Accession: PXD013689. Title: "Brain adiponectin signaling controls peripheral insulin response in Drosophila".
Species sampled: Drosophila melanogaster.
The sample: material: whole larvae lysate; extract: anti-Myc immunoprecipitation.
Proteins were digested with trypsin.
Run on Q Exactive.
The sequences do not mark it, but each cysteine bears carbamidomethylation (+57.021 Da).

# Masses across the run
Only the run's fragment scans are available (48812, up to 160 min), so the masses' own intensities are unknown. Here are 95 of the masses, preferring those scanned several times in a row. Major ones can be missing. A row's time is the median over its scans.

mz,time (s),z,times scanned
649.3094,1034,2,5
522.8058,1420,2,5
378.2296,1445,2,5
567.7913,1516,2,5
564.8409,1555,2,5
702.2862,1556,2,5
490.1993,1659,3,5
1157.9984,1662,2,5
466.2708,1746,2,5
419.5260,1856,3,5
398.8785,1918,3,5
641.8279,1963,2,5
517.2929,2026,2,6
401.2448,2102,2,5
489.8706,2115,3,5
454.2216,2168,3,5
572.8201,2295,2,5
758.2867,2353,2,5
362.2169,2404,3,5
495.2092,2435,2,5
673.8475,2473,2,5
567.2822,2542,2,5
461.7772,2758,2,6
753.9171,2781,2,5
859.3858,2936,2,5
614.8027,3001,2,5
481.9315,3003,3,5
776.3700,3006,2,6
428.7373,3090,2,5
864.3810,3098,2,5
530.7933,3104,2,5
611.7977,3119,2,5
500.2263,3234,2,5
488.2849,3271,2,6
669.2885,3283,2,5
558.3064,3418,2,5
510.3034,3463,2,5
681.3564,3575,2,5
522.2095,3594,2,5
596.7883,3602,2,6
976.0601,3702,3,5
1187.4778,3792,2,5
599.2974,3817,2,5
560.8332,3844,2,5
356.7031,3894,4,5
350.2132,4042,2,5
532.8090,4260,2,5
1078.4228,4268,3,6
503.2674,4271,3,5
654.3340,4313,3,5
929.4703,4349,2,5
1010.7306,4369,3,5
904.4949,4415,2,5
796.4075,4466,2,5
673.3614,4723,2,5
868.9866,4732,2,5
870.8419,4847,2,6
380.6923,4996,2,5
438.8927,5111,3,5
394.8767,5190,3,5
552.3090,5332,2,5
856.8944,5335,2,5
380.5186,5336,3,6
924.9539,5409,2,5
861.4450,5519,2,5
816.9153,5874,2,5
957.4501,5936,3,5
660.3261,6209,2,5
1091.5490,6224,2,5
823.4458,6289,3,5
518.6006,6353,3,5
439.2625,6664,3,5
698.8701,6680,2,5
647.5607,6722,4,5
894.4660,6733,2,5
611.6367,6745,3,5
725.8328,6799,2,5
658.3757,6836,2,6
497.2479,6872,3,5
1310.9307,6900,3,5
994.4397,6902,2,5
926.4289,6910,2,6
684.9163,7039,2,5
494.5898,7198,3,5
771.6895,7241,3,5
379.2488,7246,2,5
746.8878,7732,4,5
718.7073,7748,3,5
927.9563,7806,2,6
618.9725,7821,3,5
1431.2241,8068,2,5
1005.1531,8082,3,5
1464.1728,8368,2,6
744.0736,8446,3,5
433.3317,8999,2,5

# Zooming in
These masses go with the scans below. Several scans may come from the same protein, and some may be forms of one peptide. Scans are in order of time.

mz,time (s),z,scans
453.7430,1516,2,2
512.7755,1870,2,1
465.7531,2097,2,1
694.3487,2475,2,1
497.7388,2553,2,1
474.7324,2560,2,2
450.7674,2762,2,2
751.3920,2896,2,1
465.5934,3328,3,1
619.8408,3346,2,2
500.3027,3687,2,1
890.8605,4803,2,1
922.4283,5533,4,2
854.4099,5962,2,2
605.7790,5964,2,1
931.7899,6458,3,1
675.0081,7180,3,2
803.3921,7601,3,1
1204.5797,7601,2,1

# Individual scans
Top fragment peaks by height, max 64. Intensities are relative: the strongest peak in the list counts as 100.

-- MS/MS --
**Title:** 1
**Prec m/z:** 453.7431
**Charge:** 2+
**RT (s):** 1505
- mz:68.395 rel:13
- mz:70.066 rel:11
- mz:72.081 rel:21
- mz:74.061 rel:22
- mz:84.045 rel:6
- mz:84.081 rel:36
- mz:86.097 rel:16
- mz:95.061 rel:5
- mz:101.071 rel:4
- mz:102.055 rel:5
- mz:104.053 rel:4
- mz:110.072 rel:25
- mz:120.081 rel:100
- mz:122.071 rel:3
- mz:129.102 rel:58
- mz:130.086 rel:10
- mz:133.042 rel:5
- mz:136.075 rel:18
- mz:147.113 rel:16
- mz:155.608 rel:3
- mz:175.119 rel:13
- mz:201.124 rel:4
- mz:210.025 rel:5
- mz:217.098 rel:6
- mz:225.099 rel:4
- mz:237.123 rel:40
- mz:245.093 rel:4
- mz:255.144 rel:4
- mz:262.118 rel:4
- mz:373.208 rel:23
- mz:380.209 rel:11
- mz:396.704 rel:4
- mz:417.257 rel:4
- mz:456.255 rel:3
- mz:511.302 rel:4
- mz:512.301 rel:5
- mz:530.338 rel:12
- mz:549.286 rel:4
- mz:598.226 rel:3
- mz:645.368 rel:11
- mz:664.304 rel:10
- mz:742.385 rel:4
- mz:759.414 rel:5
ID: FNDLNRK (confidence 99%)
From: Eukaryotic translation initiation factor 3 subunit L (eIF3l, Q9VTU4)
Labelled peaks:
* 147.113 = y(1)
* 417.257 = y(3)
* 530.338 = y(4)
* 645.368 = y(5)
* 759.414 = y(6)
* 380.209 = y(6)++
* 262.118 = b(2)
* 129.102 = y(1)-H2O
* 130.086 = y(1)-NH3
* 742.385 = y(6)-NH3
* 245.093 = b(2)-NH3
* 84.081 = imm K-NH3
* 86.097 = imm L/I
* 120.081 = imm F

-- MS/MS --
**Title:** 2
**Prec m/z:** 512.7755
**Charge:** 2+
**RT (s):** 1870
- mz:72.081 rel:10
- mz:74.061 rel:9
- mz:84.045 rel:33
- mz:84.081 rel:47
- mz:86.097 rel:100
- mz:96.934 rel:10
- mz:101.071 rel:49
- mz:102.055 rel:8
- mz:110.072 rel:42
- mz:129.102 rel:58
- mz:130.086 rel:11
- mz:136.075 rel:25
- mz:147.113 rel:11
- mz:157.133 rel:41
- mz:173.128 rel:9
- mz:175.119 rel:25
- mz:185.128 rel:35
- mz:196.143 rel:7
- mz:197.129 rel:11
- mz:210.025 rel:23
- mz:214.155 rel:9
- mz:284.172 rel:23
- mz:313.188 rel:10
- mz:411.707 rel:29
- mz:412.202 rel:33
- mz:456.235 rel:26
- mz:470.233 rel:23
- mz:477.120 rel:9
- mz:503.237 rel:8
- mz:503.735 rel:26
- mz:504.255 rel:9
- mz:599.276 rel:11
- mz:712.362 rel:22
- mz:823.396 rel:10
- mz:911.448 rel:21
ID: LAQLEGEHK (confidence 99%)
From: Probable elongation factor 1-delta (eEF1delta, Q9VL18)
Labelled peaks:
* 147.113 = y(1)
* 284.172 = y(2)
* 470.233 = y(4)
* 599.276 = y(5)
* 712.362 = y(6)
* 911.448 = y(8)
* 456.235 = y(8)++
* 185.128 = b(2)
* 313.188 = b(3)
* 129.102 = y(1)-H2O
* 130.086 = y(1)-NH3
* 823.396 = y(7)-NH3
* 411.707 = y(7)-H2O++
* 412.202 = y(7)-NH3++
* 157.133 = a(2)
* 504.255 = parent-NH3++
* 84.045 = imm E-H2O
* 84.081 = imm K-NH3
* 86.097 = imm L/I
* 101.071 = imm Q
* 102.055 = imm E
* 110.072 = imm H

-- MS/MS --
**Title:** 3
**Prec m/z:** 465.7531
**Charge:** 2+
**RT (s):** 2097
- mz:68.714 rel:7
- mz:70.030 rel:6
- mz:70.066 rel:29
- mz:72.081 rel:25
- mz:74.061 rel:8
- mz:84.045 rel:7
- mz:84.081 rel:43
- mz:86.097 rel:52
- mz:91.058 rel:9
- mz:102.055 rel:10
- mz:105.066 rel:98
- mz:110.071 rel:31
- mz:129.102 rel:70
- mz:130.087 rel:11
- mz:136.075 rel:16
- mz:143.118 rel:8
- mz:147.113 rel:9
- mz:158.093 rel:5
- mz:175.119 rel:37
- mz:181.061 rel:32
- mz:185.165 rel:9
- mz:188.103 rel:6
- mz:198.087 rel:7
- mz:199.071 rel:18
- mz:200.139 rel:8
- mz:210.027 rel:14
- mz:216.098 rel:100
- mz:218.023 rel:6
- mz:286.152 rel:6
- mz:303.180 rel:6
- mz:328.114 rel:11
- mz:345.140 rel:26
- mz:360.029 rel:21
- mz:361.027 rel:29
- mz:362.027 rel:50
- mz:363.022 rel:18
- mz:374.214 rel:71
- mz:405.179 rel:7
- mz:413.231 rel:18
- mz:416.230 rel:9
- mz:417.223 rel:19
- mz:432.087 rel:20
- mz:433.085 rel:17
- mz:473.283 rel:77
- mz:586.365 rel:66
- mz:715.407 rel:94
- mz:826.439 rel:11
ID: SQELVAQR (confidence 99%)
From: Protein lava lamp (lva, Q8MSS1)
Labelled peaks:
* 175.119 = y(1)
* 303.180 = y(2)
* 374.214 = y(3)
* 473.283 = y(4)
* 586.365 = y(5)
* 715.407 = y(6)
* 216.098 = b(2)
* 345.140 = b(3)
* 158.093 = y(1)-NH3
* 286.152 = y(2)-NH3
* 826.439 = y(7)-NH3
* 413.231 = y(7)-H2O++
* 198.087 = b(2)-H2O
* 199.071 = b(2)-NH3
* 328.114 = b(3)-NH3
* 188.103 = a(2)
* 72.081 = imm V
* 84.045 = imm E-H2O
* 86.097 = imm L/I
* 102.055 = imm E

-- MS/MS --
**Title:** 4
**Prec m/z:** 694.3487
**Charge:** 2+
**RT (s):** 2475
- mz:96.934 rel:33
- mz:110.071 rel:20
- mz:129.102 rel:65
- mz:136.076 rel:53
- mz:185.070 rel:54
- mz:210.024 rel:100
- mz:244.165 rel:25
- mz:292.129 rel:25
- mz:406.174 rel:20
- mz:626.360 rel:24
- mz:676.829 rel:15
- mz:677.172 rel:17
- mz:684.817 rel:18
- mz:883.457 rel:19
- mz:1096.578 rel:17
ID: YQNVEQPERPK (confidence 99%)
From: Large ribosomal subunit protein uL16m (mRpL16, O46082)
Labelled peaks:
* 244.165 = y(2)
* 626.360 = y(5)
* 883.457 = y(7)
* 1096.578 = y(9)
* 292.129 = b(2)
* 406.174 = b(3)
* 129.102 = y(1)-H2O
* 136.076 = imm Y

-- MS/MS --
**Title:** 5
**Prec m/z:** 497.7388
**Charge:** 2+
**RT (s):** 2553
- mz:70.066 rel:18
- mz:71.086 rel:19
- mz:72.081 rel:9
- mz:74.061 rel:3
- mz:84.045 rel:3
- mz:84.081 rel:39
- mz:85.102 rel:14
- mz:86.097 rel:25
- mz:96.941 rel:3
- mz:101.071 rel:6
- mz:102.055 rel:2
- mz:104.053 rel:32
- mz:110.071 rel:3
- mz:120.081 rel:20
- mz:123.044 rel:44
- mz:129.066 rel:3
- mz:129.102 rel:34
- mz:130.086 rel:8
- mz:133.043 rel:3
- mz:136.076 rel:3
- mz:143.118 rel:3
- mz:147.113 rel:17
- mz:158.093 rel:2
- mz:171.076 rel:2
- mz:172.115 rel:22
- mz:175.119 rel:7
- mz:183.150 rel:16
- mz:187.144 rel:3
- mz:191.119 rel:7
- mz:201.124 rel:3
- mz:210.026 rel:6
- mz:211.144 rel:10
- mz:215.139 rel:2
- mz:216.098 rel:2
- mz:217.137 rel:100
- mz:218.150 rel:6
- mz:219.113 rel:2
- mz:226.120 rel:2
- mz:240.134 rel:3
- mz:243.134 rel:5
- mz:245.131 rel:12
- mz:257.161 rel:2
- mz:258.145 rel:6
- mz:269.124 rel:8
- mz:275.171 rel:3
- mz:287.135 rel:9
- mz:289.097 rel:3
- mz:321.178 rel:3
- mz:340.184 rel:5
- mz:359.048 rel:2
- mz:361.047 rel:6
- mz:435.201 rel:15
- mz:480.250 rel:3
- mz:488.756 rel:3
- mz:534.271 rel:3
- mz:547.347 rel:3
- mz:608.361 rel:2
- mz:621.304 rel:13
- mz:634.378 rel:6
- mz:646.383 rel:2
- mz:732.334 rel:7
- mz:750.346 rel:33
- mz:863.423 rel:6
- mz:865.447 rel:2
ID: MIESVCQK (confidence 99%)
From: TRPL translocation defect protein 14 (Ttd14, Q7K556)
Labelled peaks:
* 147.113 = y(1)
* 275.171 = y(2)
* 435.201 = y(3)
* 534.271 = y(4)
* 621.304 = y(5)
* 750.346 = y(6)
* 863.423 = y(7)
* 245.131 = b(2)
* 129.102 = y(1)-H2O
* 130.086 = y(1)-NH3
* 257.161 = y(2)-H2O
* 258.145 = y(2)-NH3
* 732.334 = y(6)-H2O
* 217.137 = a(2)
* 215.139 = internal IE-CO
* 243.134 = internal IE
* 289.097 = internal CQ
* 72.081 = imm V
* 84.045 = imm E-H2O
* 84.081 = imm K-NH3
* 86.097 = imm L/I
* 101.071 = imm Q
* 102.055 = imm E
* 104.053 = imm M
* 133.043 = imm C(cam)

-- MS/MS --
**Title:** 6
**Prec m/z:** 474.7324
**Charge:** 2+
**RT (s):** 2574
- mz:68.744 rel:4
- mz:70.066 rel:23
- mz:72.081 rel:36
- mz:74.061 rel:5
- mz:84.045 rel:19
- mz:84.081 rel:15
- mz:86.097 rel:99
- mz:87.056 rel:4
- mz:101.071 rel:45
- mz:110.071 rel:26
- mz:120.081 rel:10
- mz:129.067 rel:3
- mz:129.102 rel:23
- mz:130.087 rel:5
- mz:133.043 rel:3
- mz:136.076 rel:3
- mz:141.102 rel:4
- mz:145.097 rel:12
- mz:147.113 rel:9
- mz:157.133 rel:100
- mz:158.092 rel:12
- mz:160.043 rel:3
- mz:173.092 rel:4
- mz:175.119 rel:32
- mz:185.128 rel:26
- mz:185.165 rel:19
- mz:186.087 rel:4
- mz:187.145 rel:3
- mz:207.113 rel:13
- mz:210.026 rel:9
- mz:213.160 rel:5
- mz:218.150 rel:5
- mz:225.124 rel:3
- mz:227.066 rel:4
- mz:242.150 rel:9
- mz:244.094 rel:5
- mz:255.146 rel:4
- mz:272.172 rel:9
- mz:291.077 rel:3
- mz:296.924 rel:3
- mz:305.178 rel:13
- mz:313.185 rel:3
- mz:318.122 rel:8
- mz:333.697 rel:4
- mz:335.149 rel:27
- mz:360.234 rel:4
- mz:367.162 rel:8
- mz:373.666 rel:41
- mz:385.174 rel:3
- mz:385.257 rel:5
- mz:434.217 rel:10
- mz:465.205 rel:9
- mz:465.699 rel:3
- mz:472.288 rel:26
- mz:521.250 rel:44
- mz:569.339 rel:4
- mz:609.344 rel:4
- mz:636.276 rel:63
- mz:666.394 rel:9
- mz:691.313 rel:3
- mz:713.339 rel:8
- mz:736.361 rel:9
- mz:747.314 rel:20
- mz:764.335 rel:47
ID: ALQDSVCR (confidence 99%)
From: BcDNA.GH08860 (Tps1, Q9Y119)
Labelled peaks:
* 175.119 = y(1)
* 335.149 = y(2)
* 434.217 = y(3)
* 521.250 = y(4)
* 636.276 = y(5)
* 764.335 = y(6)
* 185.128 = b(2)
* 313.185 = b(3)
* 158.092 = y(1)-NH3
* 318.122 = y(2)-NH3
* 747.314 = y(6)-NH3
* 373.666 = y(6)-H2O++
* 157.133 = a(2)
* 242.150 = internal LQ
* 244.094 = internal QD
* 72.081 = imm V
* 84.045 = imm Q-NH3
* 86.097 = imm L/I
* 101.071 = imm Q
* 133.043 = imm C(cam)

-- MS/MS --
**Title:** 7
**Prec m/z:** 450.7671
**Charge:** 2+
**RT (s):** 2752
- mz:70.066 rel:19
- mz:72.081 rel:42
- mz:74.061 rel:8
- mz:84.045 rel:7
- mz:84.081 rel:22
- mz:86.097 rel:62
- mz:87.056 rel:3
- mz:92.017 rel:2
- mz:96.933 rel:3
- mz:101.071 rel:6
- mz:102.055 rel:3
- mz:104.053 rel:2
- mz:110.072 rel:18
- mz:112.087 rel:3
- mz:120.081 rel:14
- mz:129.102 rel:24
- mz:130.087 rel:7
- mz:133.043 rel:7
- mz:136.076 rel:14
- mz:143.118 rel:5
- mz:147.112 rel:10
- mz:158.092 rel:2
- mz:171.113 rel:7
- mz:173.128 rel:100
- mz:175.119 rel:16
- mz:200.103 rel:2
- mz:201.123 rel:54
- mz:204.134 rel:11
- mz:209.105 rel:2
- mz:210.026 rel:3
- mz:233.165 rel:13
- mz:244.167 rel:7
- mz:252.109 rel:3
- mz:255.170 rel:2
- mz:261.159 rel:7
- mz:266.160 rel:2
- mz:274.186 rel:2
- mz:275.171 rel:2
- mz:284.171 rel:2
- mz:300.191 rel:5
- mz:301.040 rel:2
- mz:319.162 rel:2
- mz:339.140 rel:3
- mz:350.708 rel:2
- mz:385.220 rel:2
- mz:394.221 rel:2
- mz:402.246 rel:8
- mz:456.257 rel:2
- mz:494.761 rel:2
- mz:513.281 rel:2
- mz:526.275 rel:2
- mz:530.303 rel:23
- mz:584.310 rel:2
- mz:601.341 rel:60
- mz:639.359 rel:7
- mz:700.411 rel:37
ID: SLVAQQVR (confidence 99%)
From: Protein lava lamp (lva, Q8MSS1)
Labelled peaks:
* 175.119 = y(1)
* 274.186 = y(2)
* 402.246 = y(3)
* 530.303 = y(4)
* 601.341 = y(5)
* 700.411 = y(6)
* 350.708 = y(6)++
* 201.123 = b(2)
* 300.191 = b(3)
* 158.092 = y(1)-NH3
* 385.220 = y(3)-NH3
* 513.281 = y(4)-NH3
* 584.310 = y(5)-NH3
* 173.128 = a(2)
* 143.118 = internal VA-CO
* 171.113 = internal VA
* 200.103 = internal AQ
* 72.081 = imm V
* 84.045 = imm Q-NH3
* 86.097 = imm L/I
* 101.071 = imm Q
* 112.087 = imm R-NH3

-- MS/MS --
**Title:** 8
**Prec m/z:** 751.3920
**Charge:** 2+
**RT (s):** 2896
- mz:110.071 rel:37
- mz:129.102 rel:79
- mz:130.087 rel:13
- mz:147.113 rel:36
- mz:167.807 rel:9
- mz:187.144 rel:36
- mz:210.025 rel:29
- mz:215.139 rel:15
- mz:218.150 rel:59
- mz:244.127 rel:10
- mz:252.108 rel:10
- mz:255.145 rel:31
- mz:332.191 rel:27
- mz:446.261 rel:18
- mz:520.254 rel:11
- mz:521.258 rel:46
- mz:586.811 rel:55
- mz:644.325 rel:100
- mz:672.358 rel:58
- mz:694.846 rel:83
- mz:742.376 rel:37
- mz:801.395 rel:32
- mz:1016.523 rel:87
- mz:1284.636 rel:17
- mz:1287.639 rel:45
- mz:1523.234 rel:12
ID: LTN(deam)GVSKEPEVEAK (confidence 99%)
From: Probable elongation factor 1-delta (eEF1delta, Q9VL18)
Labelled peaks:
* 147.113 = y(1)
* 218.150 = y(2)
* 446.261 = y(4)
* 672.358 = y(6)
* 801.395 = y(7)
* 1016.523 = y(9)
* 586.811 = y(11)++
* 1287.639 = y(12)
* 644.325 = y(12)++
* 694.846 = y(13)++
* 215.139 = b(2)
* 1284.636 = b(12)
* 129.102 = y(1)-H2O
* 130.087 = y(1)-NH3
* 520.254 = b(10)-NH3++
* 187.144 = a(2)
* 742.376 = parent-H2O++
* 244.127 = internal GVS

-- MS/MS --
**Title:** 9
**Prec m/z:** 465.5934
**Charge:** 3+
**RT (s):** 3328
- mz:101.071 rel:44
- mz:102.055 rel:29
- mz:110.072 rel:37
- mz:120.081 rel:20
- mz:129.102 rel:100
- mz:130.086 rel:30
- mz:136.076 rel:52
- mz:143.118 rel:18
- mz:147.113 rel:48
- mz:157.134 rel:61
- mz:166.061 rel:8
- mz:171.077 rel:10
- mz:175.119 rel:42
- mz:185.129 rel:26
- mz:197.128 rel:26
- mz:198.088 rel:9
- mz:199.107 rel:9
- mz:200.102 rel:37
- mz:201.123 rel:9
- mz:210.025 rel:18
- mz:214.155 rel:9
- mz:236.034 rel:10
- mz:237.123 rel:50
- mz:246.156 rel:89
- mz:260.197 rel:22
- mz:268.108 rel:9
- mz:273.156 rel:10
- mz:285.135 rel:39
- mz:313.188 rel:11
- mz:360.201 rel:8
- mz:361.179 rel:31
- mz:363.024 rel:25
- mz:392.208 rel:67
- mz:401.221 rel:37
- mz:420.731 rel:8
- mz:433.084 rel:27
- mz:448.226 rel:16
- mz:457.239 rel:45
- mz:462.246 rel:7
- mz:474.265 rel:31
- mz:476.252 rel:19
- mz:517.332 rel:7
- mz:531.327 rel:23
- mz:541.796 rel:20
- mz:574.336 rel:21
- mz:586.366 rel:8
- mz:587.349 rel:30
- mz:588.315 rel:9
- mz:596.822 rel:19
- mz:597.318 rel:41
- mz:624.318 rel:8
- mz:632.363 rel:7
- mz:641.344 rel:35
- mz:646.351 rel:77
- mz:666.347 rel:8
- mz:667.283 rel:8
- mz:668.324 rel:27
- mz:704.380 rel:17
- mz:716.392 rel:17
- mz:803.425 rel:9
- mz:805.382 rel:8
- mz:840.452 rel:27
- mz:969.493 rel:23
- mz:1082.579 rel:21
Compared with scan 2, this peptide measures about 370.22 Da heavier. Recurring here: scan 2's b(2), b(3) and y(1). Moved by the same mass, divided by the ion's charge: scan 2's y(4) to 840.452 (y(7) here), y(5) to 969.493 (y(8) here), y(6) to 1082.579 (y(9) here), y(8)++ to 641.344 (y(11)++ here).
ID: LAQLEGEHKELK (confidence 99%)
From: Probable elongation factor 1-delta (eEF1delta, Q9VL18)
Labelled peaks:
* 147.113 = y(1)
* 260.197 = y(2)
* 517.332 = y(4)
* 840.452 = y(7)
* 420.731 = y(7)++
* 969.493 = y(8)
* 1082.579 = y(9)
* 541.796 = y(9)++
* 641.344 = y(11)++
* 185.129 = b(2)
* 313.188 = b(3)
* 129.102 = y(1)-H2O
* 130.086 = y(1)-NH3
* 476.252 = y(8)-H2O++
* 596.822 = y(10)-H2O++
* 597.318 = y(10)-NH3++
* 157.134 = a(2)
* 101.071 = imm Q
* 102.055 = imm E
* 110.072 = imm H
Probable second peptide in the scan: QSELLDAR, 2+, precursor 466.25. Ions: y(1) 175.119, y(2) 246.156, y(4) 474.265, y(5) 587.349, y(6) 716.392, y(7) 803.425

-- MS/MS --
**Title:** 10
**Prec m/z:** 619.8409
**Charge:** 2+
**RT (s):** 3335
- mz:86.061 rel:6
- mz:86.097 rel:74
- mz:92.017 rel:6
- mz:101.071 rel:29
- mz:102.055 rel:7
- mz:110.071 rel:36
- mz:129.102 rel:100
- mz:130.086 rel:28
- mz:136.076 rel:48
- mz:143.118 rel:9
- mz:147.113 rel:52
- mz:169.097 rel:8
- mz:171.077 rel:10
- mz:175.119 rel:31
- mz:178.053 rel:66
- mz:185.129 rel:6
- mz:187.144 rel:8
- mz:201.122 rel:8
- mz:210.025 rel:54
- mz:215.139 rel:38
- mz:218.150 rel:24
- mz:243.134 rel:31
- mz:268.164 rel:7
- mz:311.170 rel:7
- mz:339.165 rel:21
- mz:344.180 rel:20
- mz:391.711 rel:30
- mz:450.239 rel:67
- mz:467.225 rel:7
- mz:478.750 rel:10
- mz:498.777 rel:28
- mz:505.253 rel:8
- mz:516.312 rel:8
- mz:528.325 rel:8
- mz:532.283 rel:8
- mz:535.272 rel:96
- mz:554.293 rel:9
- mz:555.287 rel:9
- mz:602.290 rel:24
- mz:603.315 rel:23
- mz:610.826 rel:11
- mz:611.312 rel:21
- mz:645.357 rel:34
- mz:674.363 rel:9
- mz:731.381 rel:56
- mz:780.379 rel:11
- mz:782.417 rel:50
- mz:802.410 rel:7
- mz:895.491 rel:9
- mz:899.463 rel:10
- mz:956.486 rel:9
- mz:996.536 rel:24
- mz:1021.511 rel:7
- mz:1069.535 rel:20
ID: LETLHEGIQAK (confidence 99%)
From: Protein lava lamp (lva, Q8MSS1)
Labelled peaks:
* 147.113 = y(1)
* 218.150 = y(2)
* 516.312 = y(5)
* 645.357 = y(6)
* 782.417 = y(7)
* 391.711 = y(7)++
* 895.491 = y(8)
* 996.536 = y(9)
* 498.777 = y(9)++
* 243.134 = b(2)
* 344.180 = b(3)
* 780.379 = b(7)
* 1021.511 = b(9)
* 129.102 = y(1)-H2O
* 130.086 = y(1)-NH3
* 201.122 = y(2)-NH3
* 554.293 = y(10)-H2O++
* 215.139 = a(2)
* 610.826 = parent-H2O++
* 86.097 = imm L/I
* 101.071 = imm Q
* 102.055 = imm E
* 110.071 = imm H

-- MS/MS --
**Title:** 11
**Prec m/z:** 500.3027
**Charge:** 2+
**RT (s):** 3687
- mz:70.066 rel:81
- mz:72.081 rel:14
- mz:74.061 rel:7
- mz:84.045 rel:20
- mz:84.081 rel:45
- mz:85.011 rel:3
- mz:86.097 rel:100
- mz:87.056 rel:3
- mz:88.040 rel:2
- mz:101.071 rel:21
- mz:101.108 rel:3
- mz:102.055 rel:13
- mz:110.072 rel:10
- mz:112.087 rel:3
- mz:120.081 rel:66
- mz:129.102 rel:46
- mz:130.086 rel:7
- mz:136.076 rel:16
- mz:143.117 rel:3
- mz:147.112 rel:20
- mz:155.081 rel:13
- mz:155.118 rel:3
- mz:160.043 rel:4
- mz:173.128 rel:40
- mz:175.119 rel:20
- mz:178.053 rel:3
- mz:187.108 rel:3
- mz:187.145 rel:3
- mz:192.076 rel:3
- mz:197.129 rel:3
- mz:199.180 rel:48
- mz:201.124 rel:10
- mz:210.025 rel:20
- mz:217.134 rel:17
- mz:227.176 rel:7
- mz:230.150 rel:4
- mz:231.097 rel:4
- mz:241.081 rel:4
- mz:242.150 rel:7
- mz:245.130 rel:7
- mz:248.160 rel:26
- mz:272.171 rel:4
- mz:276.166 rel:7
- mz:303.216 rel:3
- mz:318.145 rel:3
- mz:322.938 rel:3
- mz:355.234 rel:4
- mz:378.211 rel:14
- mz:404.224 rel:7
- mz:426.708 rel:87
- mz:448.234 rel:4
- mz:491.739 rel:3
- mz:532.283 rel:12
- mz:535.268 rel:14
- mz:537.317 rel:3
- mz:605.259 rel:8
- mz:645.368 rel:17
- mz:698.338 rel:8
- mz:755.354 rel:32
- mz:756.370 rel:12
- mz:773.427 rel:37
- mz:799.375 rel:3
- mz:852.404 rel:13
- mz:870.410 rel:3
ID: LIQLQQTR (confidence 99%)
From: Maternal effect protein staufen (stau, P25159)
Labelled peaks:
* 175.119 = y(1)
* 276.166 = y(2)
* 404.224 = y(3)
* 532.283 = y(4)
* 645.368 = y(5)
* 773.427 = y(6)
* 227.176 = b(2)
* 355.234 = b(3)
* 378.211 = y(6)-H2O++
* 199.180 = a(2)
* 74.061 = imm T
* 84.045 = imm Q-NH3
* 86.097 = imm L/I
* 101.071 = imm Q
* 112.087 = imm R-NH3

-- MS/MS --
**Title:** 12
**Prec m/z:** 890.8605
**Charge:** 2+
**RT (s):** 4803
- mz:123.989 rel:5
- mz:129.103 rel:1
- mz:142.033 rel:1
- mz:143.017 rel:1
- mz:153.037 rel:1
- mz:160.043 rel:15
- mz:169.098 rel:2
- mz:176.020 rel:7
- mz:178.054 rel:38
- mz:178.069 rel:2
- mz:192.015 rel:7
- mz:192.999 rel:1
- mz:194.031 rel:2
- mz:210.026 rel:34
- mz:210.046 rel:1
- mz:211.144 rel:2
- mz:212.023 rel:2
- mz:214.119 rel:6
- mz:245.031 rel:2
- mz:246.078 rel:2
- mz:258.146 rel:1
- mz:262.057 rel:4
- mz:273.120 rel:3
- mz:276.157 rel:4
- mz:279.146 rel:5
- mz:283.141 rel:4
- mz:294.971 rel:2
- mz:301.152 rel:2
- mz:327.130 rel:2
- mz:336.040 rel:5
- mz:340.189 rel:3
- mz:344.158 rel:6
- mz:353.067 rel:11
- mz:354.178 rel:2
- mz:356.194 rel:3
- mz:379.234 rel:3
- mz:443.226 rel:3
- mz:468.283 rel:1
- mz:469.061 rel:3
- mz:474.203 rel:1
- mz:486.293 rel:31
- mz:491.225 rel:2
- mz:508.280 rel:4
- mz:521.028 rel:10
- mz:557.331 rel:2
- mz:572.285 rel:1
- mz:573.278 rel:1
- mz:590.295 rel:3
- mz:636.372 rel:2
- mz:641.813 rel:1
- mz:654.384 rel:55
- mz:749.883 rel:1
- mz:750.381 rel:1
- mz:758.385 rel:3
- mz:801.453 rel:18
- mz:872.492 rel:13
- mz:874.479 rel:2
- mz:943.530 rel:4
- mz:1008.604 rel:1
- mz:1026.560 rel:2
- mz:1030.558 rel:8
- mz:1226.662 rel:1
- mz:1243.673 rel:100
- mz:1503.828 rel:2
ID: no peptide assigned

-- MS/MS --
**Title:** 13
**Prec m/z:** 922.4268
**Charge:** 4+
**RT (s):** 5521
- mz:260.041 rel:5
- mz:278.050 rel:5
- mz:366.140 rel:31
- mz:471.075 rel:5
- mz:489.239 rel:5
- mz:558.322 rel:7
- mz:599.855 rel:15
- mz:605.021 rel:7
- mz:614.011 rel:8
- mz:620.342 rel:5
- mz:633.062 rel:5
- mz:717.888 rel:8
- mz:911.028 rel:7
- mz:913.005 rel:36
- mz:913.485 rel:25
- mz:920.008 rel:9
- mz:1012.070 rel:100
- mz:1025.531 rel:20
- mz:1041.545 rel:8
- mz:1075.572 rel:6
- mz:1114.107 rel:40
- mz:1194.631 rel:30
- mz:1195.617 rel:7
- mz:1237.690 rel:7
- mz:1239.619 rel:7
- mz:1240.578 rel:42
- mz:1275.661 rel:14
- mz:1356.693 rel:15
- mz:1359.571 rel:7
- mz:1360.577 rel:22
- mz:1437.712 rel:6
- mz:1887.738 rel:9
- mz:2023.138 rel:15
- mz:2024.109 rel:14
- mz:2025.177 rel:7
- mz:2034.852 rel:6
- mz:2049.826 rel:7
ID: no reliable match

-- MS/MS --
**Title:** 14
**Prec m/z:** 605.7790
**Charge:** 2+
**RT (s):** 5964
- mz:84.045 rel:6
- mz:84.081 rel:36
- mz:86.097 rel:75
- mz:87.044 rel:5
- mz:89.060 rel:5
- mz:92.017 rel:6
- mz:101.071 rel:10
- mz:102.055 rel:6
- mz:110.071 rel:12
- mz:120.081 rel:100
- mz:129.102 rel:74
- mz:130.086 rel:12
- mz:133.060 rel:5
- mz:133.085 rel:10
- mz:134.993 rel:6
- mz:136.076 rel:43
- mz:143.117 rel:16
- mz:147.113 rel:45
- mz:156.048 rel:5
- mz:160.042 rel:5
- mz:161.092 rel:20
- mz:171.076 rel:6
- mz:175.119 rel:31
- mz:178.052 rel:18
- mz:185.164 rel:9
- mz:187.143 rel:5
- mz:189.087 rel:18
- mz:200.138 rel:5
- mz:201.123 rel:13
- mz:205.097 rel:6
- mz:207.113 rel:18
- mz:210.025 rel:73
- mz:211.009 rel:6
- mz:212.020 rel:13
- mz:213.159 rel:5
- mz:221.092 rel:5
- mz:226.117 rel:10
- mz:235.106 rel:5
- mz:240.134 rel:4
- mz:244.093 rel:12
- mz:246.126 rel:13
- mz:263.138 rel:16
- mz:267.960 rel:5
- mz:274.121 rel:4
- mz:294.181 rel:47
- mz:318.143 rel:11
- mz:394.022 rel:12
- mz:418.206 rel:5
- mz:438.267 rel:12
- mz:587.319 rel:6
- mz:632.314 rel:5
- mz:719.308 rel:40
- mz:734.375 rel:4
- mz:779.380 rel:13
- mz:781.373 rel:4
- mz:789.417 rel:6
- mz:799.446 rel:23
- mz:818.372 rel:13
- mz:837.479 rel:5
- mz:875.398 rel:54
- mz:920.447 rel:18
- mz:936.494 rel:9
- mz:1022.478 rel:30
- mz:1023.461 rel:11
ID: TSFGVDWNER (confidence 99%)
From: BcDNA.GH08860 (Tps1, Q9Y119)
Labelled peaks:
* 175.119 = y(1)
* 418.206 = y(3)
* 719.308 = y(5)
* 818.372 = y(6)
* 875.398 = y(7)
* 1022.478 = y(8)
* 189.087 = b(2)
* 171.076 = b(2)-H2O
* 318.143 = b(3)-H2O
* 161.092 = a(2)
* 84.045 = imm E-H2O
* 102.055 = imm E
* 120.081 = imm F

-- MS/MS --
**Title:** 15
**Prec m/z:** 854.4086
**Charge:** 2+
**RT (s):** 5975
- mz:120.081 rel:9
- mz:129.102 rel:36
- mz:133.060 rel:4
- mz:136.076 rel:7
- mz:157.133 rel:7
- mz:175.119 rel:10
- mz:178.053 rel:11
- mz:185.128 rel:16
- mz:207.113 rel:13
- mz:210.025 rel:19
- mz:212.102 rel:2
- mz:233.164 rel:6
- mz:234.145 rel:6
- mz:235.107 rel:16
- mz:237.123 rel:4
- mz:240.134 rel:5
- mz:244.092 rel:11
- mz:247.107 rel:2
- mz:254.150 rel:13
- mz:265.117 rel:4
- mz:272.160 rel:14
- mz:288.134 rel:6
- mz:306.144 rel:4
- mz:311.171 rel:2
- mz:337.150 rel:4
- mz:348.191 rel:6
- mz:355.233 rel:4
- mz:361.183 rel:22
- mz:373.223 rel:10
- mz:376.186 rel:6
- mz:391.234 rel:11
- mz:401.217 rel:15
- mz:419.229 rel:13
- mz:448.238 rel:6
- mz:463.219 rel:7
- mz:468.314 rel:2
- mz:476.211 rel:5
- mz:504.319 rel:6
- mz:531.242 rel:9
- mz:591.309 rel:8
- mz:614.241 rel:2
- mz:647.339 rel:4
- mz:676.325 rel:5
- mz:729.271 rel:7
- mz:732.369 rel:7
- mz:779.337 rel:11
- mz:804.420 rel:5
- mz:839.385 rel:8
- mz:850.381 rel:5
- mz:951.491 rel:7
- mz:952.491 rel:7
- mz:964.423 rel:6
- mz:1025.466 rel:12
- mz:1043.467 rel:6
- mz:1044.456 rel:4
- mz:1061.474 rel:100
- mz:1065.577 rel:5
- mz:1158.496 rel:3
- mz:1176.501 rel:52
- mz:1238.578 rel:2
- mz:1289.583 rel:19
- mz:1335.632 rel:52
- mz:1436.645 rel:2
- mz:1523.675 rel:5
ID: LASFIDPNASEDDVSK (confidence 99%)
From: Eukaryotic translation initiation factor 3 subunit L (eIF3l, Q9VTU4)
Labelled peaks:
* 234.145 = y(2)
* 448.238 = y(4)
* 779.337 = y(7)
* 850.381 = y(8)
* 964.423 = y(9)
* 1061.474 = y(10)
* 531.242 = y(10)++
* 1176.501 = y(11)
* 1289.583 = y(12)
* 1436.645 = y(13)
* 1523.675 = y(14)
* 185.128 = b(2)
* 272.160 = b(3)
* 419.229 = b(4)
* 647.339 = b(6)
* 129.102 = y(1)-H2O
* 1043.467 = y(10)-H2O
* 1044.456 = y(10)-NH3
* 1158.496 = y(11)-H2O
* 254.150 = b(3)-H2O
* 401.217 = b(4)-H2O
* 157.133 = a(2)
* 391.234 = a(4)
* 207.113 = internal SF-CO
* 212.102 = internal PN
* 235.107 = internal SF
* 288.134 = internal ASF-H2O
* 306.144 = internal ASF
* 348.191 = internal SFI
* 376.186 = internal FID
* 463.219 = internal SFID
* 614.241 = internal PNASED
* 120.081 = imm F

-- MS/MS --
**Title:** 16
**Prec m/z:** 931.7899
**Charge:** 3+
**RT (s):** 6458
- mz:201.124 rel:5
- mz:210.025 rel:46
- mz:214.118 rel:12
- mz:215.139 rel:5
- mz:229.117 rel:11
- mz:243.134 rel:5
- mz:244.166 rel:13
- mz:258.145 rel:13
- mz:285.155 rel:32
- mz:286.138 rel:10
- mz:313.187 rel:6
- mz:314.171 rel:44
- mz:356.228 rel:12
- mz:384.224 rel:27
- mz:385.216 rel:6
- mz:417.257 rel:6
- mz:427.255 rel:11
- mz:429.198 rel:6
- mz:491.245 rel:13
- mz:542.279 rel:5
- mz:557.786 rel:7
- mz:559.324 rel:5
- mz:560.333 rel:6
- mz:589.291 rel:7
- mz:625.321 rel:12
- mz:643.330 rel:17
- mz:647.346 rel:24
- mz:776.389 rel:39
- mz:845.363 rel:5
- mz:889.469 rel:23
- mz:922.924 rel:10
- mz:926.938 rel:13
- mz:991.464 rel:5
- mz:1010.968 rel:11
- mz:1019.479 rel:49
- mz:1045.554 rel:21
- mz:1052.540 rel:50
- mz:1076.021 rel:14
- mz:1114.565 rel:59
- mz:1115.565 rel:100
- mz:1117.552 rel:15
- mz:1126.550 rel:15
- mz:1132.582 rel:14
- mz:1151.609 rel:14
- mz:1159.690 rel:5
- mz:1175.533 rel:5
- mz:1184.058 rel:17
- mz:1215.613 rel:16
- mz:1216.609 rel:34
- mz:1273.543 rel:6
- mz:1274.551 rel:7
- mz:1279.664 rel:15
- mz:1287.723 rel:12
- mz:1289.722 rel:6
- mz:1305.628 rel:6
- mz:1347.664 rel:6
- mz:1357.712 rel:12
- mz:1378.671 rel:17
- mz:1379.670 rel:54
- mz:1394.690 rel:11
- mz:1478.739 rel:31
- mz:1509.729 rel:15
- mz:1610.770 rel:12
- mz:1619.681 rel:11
ID: IAELDTLGQNQTDDQVYIETENKR (confidence 99%)
From: Protein lava lamp (lva, Q8MSS1)
Labelled peaks:
* 417.257 = y(3)
* 647.346 = y(5)
* 776.389 = y(6)
* 889.469 = y(7)
* 1052.540 = y(8)
* 1151.609 = y(9)
* 1279.664 = y(10)
* 1394.690 = y(11)
* 1509.729 = y(12)
* 1610.770 = y(13)
* 926.938 = y(15)++
* 1019.479 = y(17)++
* 1076.021 = y(18)++
* 1126.550 = y(19)++
* 1184.058 = y(20)++
* 314.171 = b(3)
* 427.255 = b(4)
* 542.279 = b(5)
* 643.330 = b(6)
* 1010.968 = y(17)-NH3++
* 1175.533 = y(20)-NH3++
* 625.321 = b(6)-H2O
* 429.198 = internal AELD

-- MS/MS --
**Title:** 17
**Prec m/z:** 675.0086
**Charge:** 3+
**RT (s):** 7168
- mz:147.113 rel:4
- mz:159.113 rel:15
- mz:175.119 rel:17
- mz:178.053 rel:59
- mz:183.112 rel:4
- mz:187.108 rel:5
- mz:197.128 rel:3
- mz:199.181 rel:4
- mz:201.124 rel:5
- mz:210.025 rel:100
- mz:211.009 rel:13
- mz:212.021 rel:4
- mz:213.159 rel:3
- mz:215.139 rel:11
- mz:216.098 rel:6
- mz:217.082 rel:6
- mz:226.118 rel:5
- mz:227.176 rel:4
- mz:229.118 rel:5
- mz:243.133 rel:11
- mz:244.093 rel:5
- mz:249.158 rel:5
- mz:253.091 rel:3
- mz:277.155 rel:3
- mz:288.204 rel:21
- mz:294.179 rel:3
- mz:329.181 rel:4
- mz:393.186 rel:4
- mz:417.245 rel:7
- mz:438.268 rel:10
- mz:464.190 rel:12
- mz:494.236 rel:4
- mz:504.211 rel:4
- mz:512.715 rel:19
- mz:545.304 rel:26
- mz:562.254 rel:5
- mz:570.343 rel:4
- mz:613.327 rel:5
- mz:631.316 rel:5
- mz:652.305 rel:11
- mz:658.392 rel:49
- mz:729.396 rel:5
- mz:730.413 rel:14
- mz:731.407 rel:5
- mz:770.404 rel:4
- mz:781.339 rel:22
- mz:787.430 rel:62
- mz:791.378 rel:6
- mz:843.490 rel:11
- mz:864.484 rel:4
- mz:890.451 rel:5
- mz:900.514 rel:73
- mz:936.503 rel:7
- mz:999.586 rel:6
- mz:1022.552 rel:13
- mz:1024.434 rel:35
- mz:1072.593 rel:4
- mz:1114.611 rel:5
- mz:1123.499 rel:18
ID: LQHDSAEQDVLELQELR (confidence 99%)
From: Protein lava lamp (lva, Q8MSS1)
Labelled peaks:
* 175.119 = y(1)
* 288.204 = y(2)
* 417.245 = y(3)
* 545.304 = y(4)
* 658.392 = y(5)
* 787.430 = y(6)
* 900.514 = y(7)
* 999.586 = y(8)
* 1114.611 = y(9)
* 494.236 = b(4)
* 652.305 = b(6)
* 1024.434 = b(9)
* 512.715 = b(9)++
* 1123.499 = b(10)
* 562.254 = b(10)++
* 770.404 = y(6)-NH3
* 613.327 = y(10)-NH3++
* 504.211 = b(9)-NH3++
* 213.159 = internal VL
* 215.139 = internal LE-CO
* 216.098 = internal QD-CO
* 243.133 = internal LE
* 244.093 = internal QD
* 253.091 = internal HD

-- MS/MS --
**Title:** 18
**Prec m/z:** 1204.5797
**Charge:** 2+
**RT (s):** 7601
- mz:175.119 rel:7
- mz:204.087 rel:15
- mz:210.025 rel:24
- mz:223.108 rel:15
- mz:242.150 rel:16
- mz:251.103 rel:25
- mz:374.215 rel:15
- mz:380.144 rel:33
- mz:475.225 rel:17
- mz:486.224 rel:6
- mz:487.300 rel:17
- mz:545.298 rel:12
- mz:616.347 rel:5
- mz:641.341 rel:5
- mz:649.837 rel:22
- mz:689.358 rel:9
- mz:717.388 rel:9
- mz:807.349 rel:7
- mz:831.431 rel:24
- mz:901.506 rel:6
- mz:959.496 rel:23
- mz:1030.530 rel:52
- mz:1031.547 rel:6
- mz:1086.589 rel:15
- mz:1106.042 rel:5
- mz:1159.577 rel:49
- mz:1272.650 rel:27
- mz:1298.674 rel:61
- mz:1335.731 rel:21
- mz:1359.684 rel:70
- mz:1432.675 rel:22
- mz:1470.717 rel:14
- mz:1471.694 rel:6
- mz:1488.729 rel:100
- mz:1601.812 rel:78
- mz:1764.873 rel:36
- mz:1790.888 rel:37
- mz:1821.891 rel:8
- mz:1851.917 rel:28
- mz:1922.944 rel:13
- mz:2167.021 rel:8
ID: LQEDASYIESLEAQNTELQAR (confidence 99%)
From: Protein lava lamp (lva, Q8MSS1)
Labelled peaks:
* 175.119 = y(1)
* 374.215 = y(3)
* 487.300 = y(4)
* 616.347 = y(5)
* 717.388 = y(6)
* 831.431 = y(7)
* 959.496 = y(8)
* 1030.530 = y(9)
* 1159.577 = y(10)
* 1272.650 = y(11)
* 1359.684 = y(12)
* 1488.729 = y(13)
* 1601.812 = y(14)
* 1764.873 = y(15)
* 1851.917 = y(16)
* 1922.944 = y(17)
* 2167.021 = y(19)
* 242.150 = b(2)
* 486.224 = b(4)
* 807.349 = b(7)
* 1470.717 = y(13)-H2O
* 1471.694 = y(13)-NH3
* 223.108 = internal SY-CO
* 251.103 = internal SY

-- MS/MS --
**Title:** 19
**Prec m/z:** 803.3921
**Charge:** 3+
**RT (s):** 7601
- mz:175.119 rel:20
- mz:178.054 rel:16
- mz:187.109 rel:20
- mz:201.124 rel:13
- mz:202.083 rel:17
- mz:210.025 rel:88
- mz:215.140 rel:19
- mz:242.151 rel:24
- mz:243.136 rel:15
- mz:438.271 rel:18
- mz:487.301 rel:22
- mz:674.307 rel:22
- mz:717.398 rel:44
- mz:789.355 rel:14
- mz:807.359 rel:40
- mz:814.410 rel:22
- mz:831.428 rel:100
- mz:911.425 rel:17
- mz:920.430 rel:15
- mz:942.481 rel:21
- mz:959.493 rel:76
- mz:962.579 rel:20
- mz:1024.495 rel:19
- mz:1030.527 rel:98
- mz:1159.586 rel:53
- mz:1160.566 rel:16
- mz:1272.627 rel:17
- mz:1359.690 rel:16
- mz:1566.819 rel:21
Same neutral mass as scan 18, at another charge and at about the same time. Shared peaks include that scan's y(1), y(4), y(6), y(7), y(8), y(9), y(10) and y(12).
ID: LQEDASYIESLEAQNTELQAR (confidence 99%)
From: Protein lava lamp (lva, Q8MSS1)
Labelled peaks:
* 175.119 = y(1)
* 487.301 = y(4)
* 717.398 = y(6)
* 831.428 = y(7)
* 959.493 = y(8)
* 1030.527 = y(9)
* 1159.586 = y(10)
* 1359.690 = y(12)
* 242.151 = b(2)
* 807.359 = b(7)
* 920.430 = b(8)
* 814.410 = y(7)-NH3
* 942.481 = y(8)-NH3
* 789.355 = b(7)-H2O
* 201.124 = internal SL
* 215.140 = internal IE-CO
* 243.136 = internal IE

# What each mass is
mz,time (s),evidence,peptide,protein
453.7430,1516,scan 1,FNDLNRK,eIF3l
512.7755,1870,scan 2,LAQLEGEHK,eEF1delta
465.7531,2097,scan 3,SQELVAQR,lva
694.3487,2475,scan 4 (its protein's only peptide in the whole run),YQNVEQPERPK,mRpL16 (rests on one peptide)
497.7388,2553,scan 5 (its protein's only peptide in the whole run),MIESVCQK,Ttd14 (rests on one peptide)
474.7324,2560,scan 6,ALQDSVCR,Tps1
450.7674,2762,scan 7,SLVAQQVR,lva
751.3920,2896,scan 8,LTN(deam)GVSKEPEVEAK,eEF1delta
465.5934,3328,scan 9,LAQLEGEHKELK,eEF1delta
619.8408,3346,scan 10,LETLHEGIQAK,lva
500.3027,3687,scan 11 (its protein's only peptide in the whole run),LIQLQQTR,stau (rests on one peptide)
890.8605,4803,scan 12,not assigned,-
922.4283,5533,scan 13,not assigned,-
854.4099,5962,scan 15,LASFIDPNASEDDVSK,eIF3l
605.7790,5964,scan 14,TSFGVDWNER,Tps1
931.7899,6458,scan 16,IAELDTLGQNQTDDQVYIETENKR,lva
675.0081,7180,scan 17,LQHDSAEQDVLELQELR,lva
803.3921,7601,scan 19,LQEDASYIESLEAQNTELQAR,lva
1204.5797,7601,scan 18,LQEDASYIESLEAQNTELQAR,lva

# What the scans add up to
- Scans 1 and 15: 2 peptides of Eukaryotic translation initiation factor 3 subunit L (eIF3l, Q9VTU4). These scans cover residues 447-462 and 527-533 of its 539 residues.
- Scans 2, 8 and 9: 3 peptides of Probable elongation factor 1-delta (eEF1delta, Q9VL18). These scans cover residues 74-85 and 108-121 of its 256 residues.
- Scans 3, 7, 10, 16, 17, 18 and 19: 6 peptides of Protein lava lamp (lva, Q8MSS1). These scans cover residues 1036-1043, 1391-1422, 1596-1603, 1633-1649 and 1684-1707 of its 2779 residues.
- Scans 6 and 14: 2 peptides of BcDNA.GH08860 (Tps1, Q9Y119). These scans cover residues 628-635 and 704-713 of its 809 residues.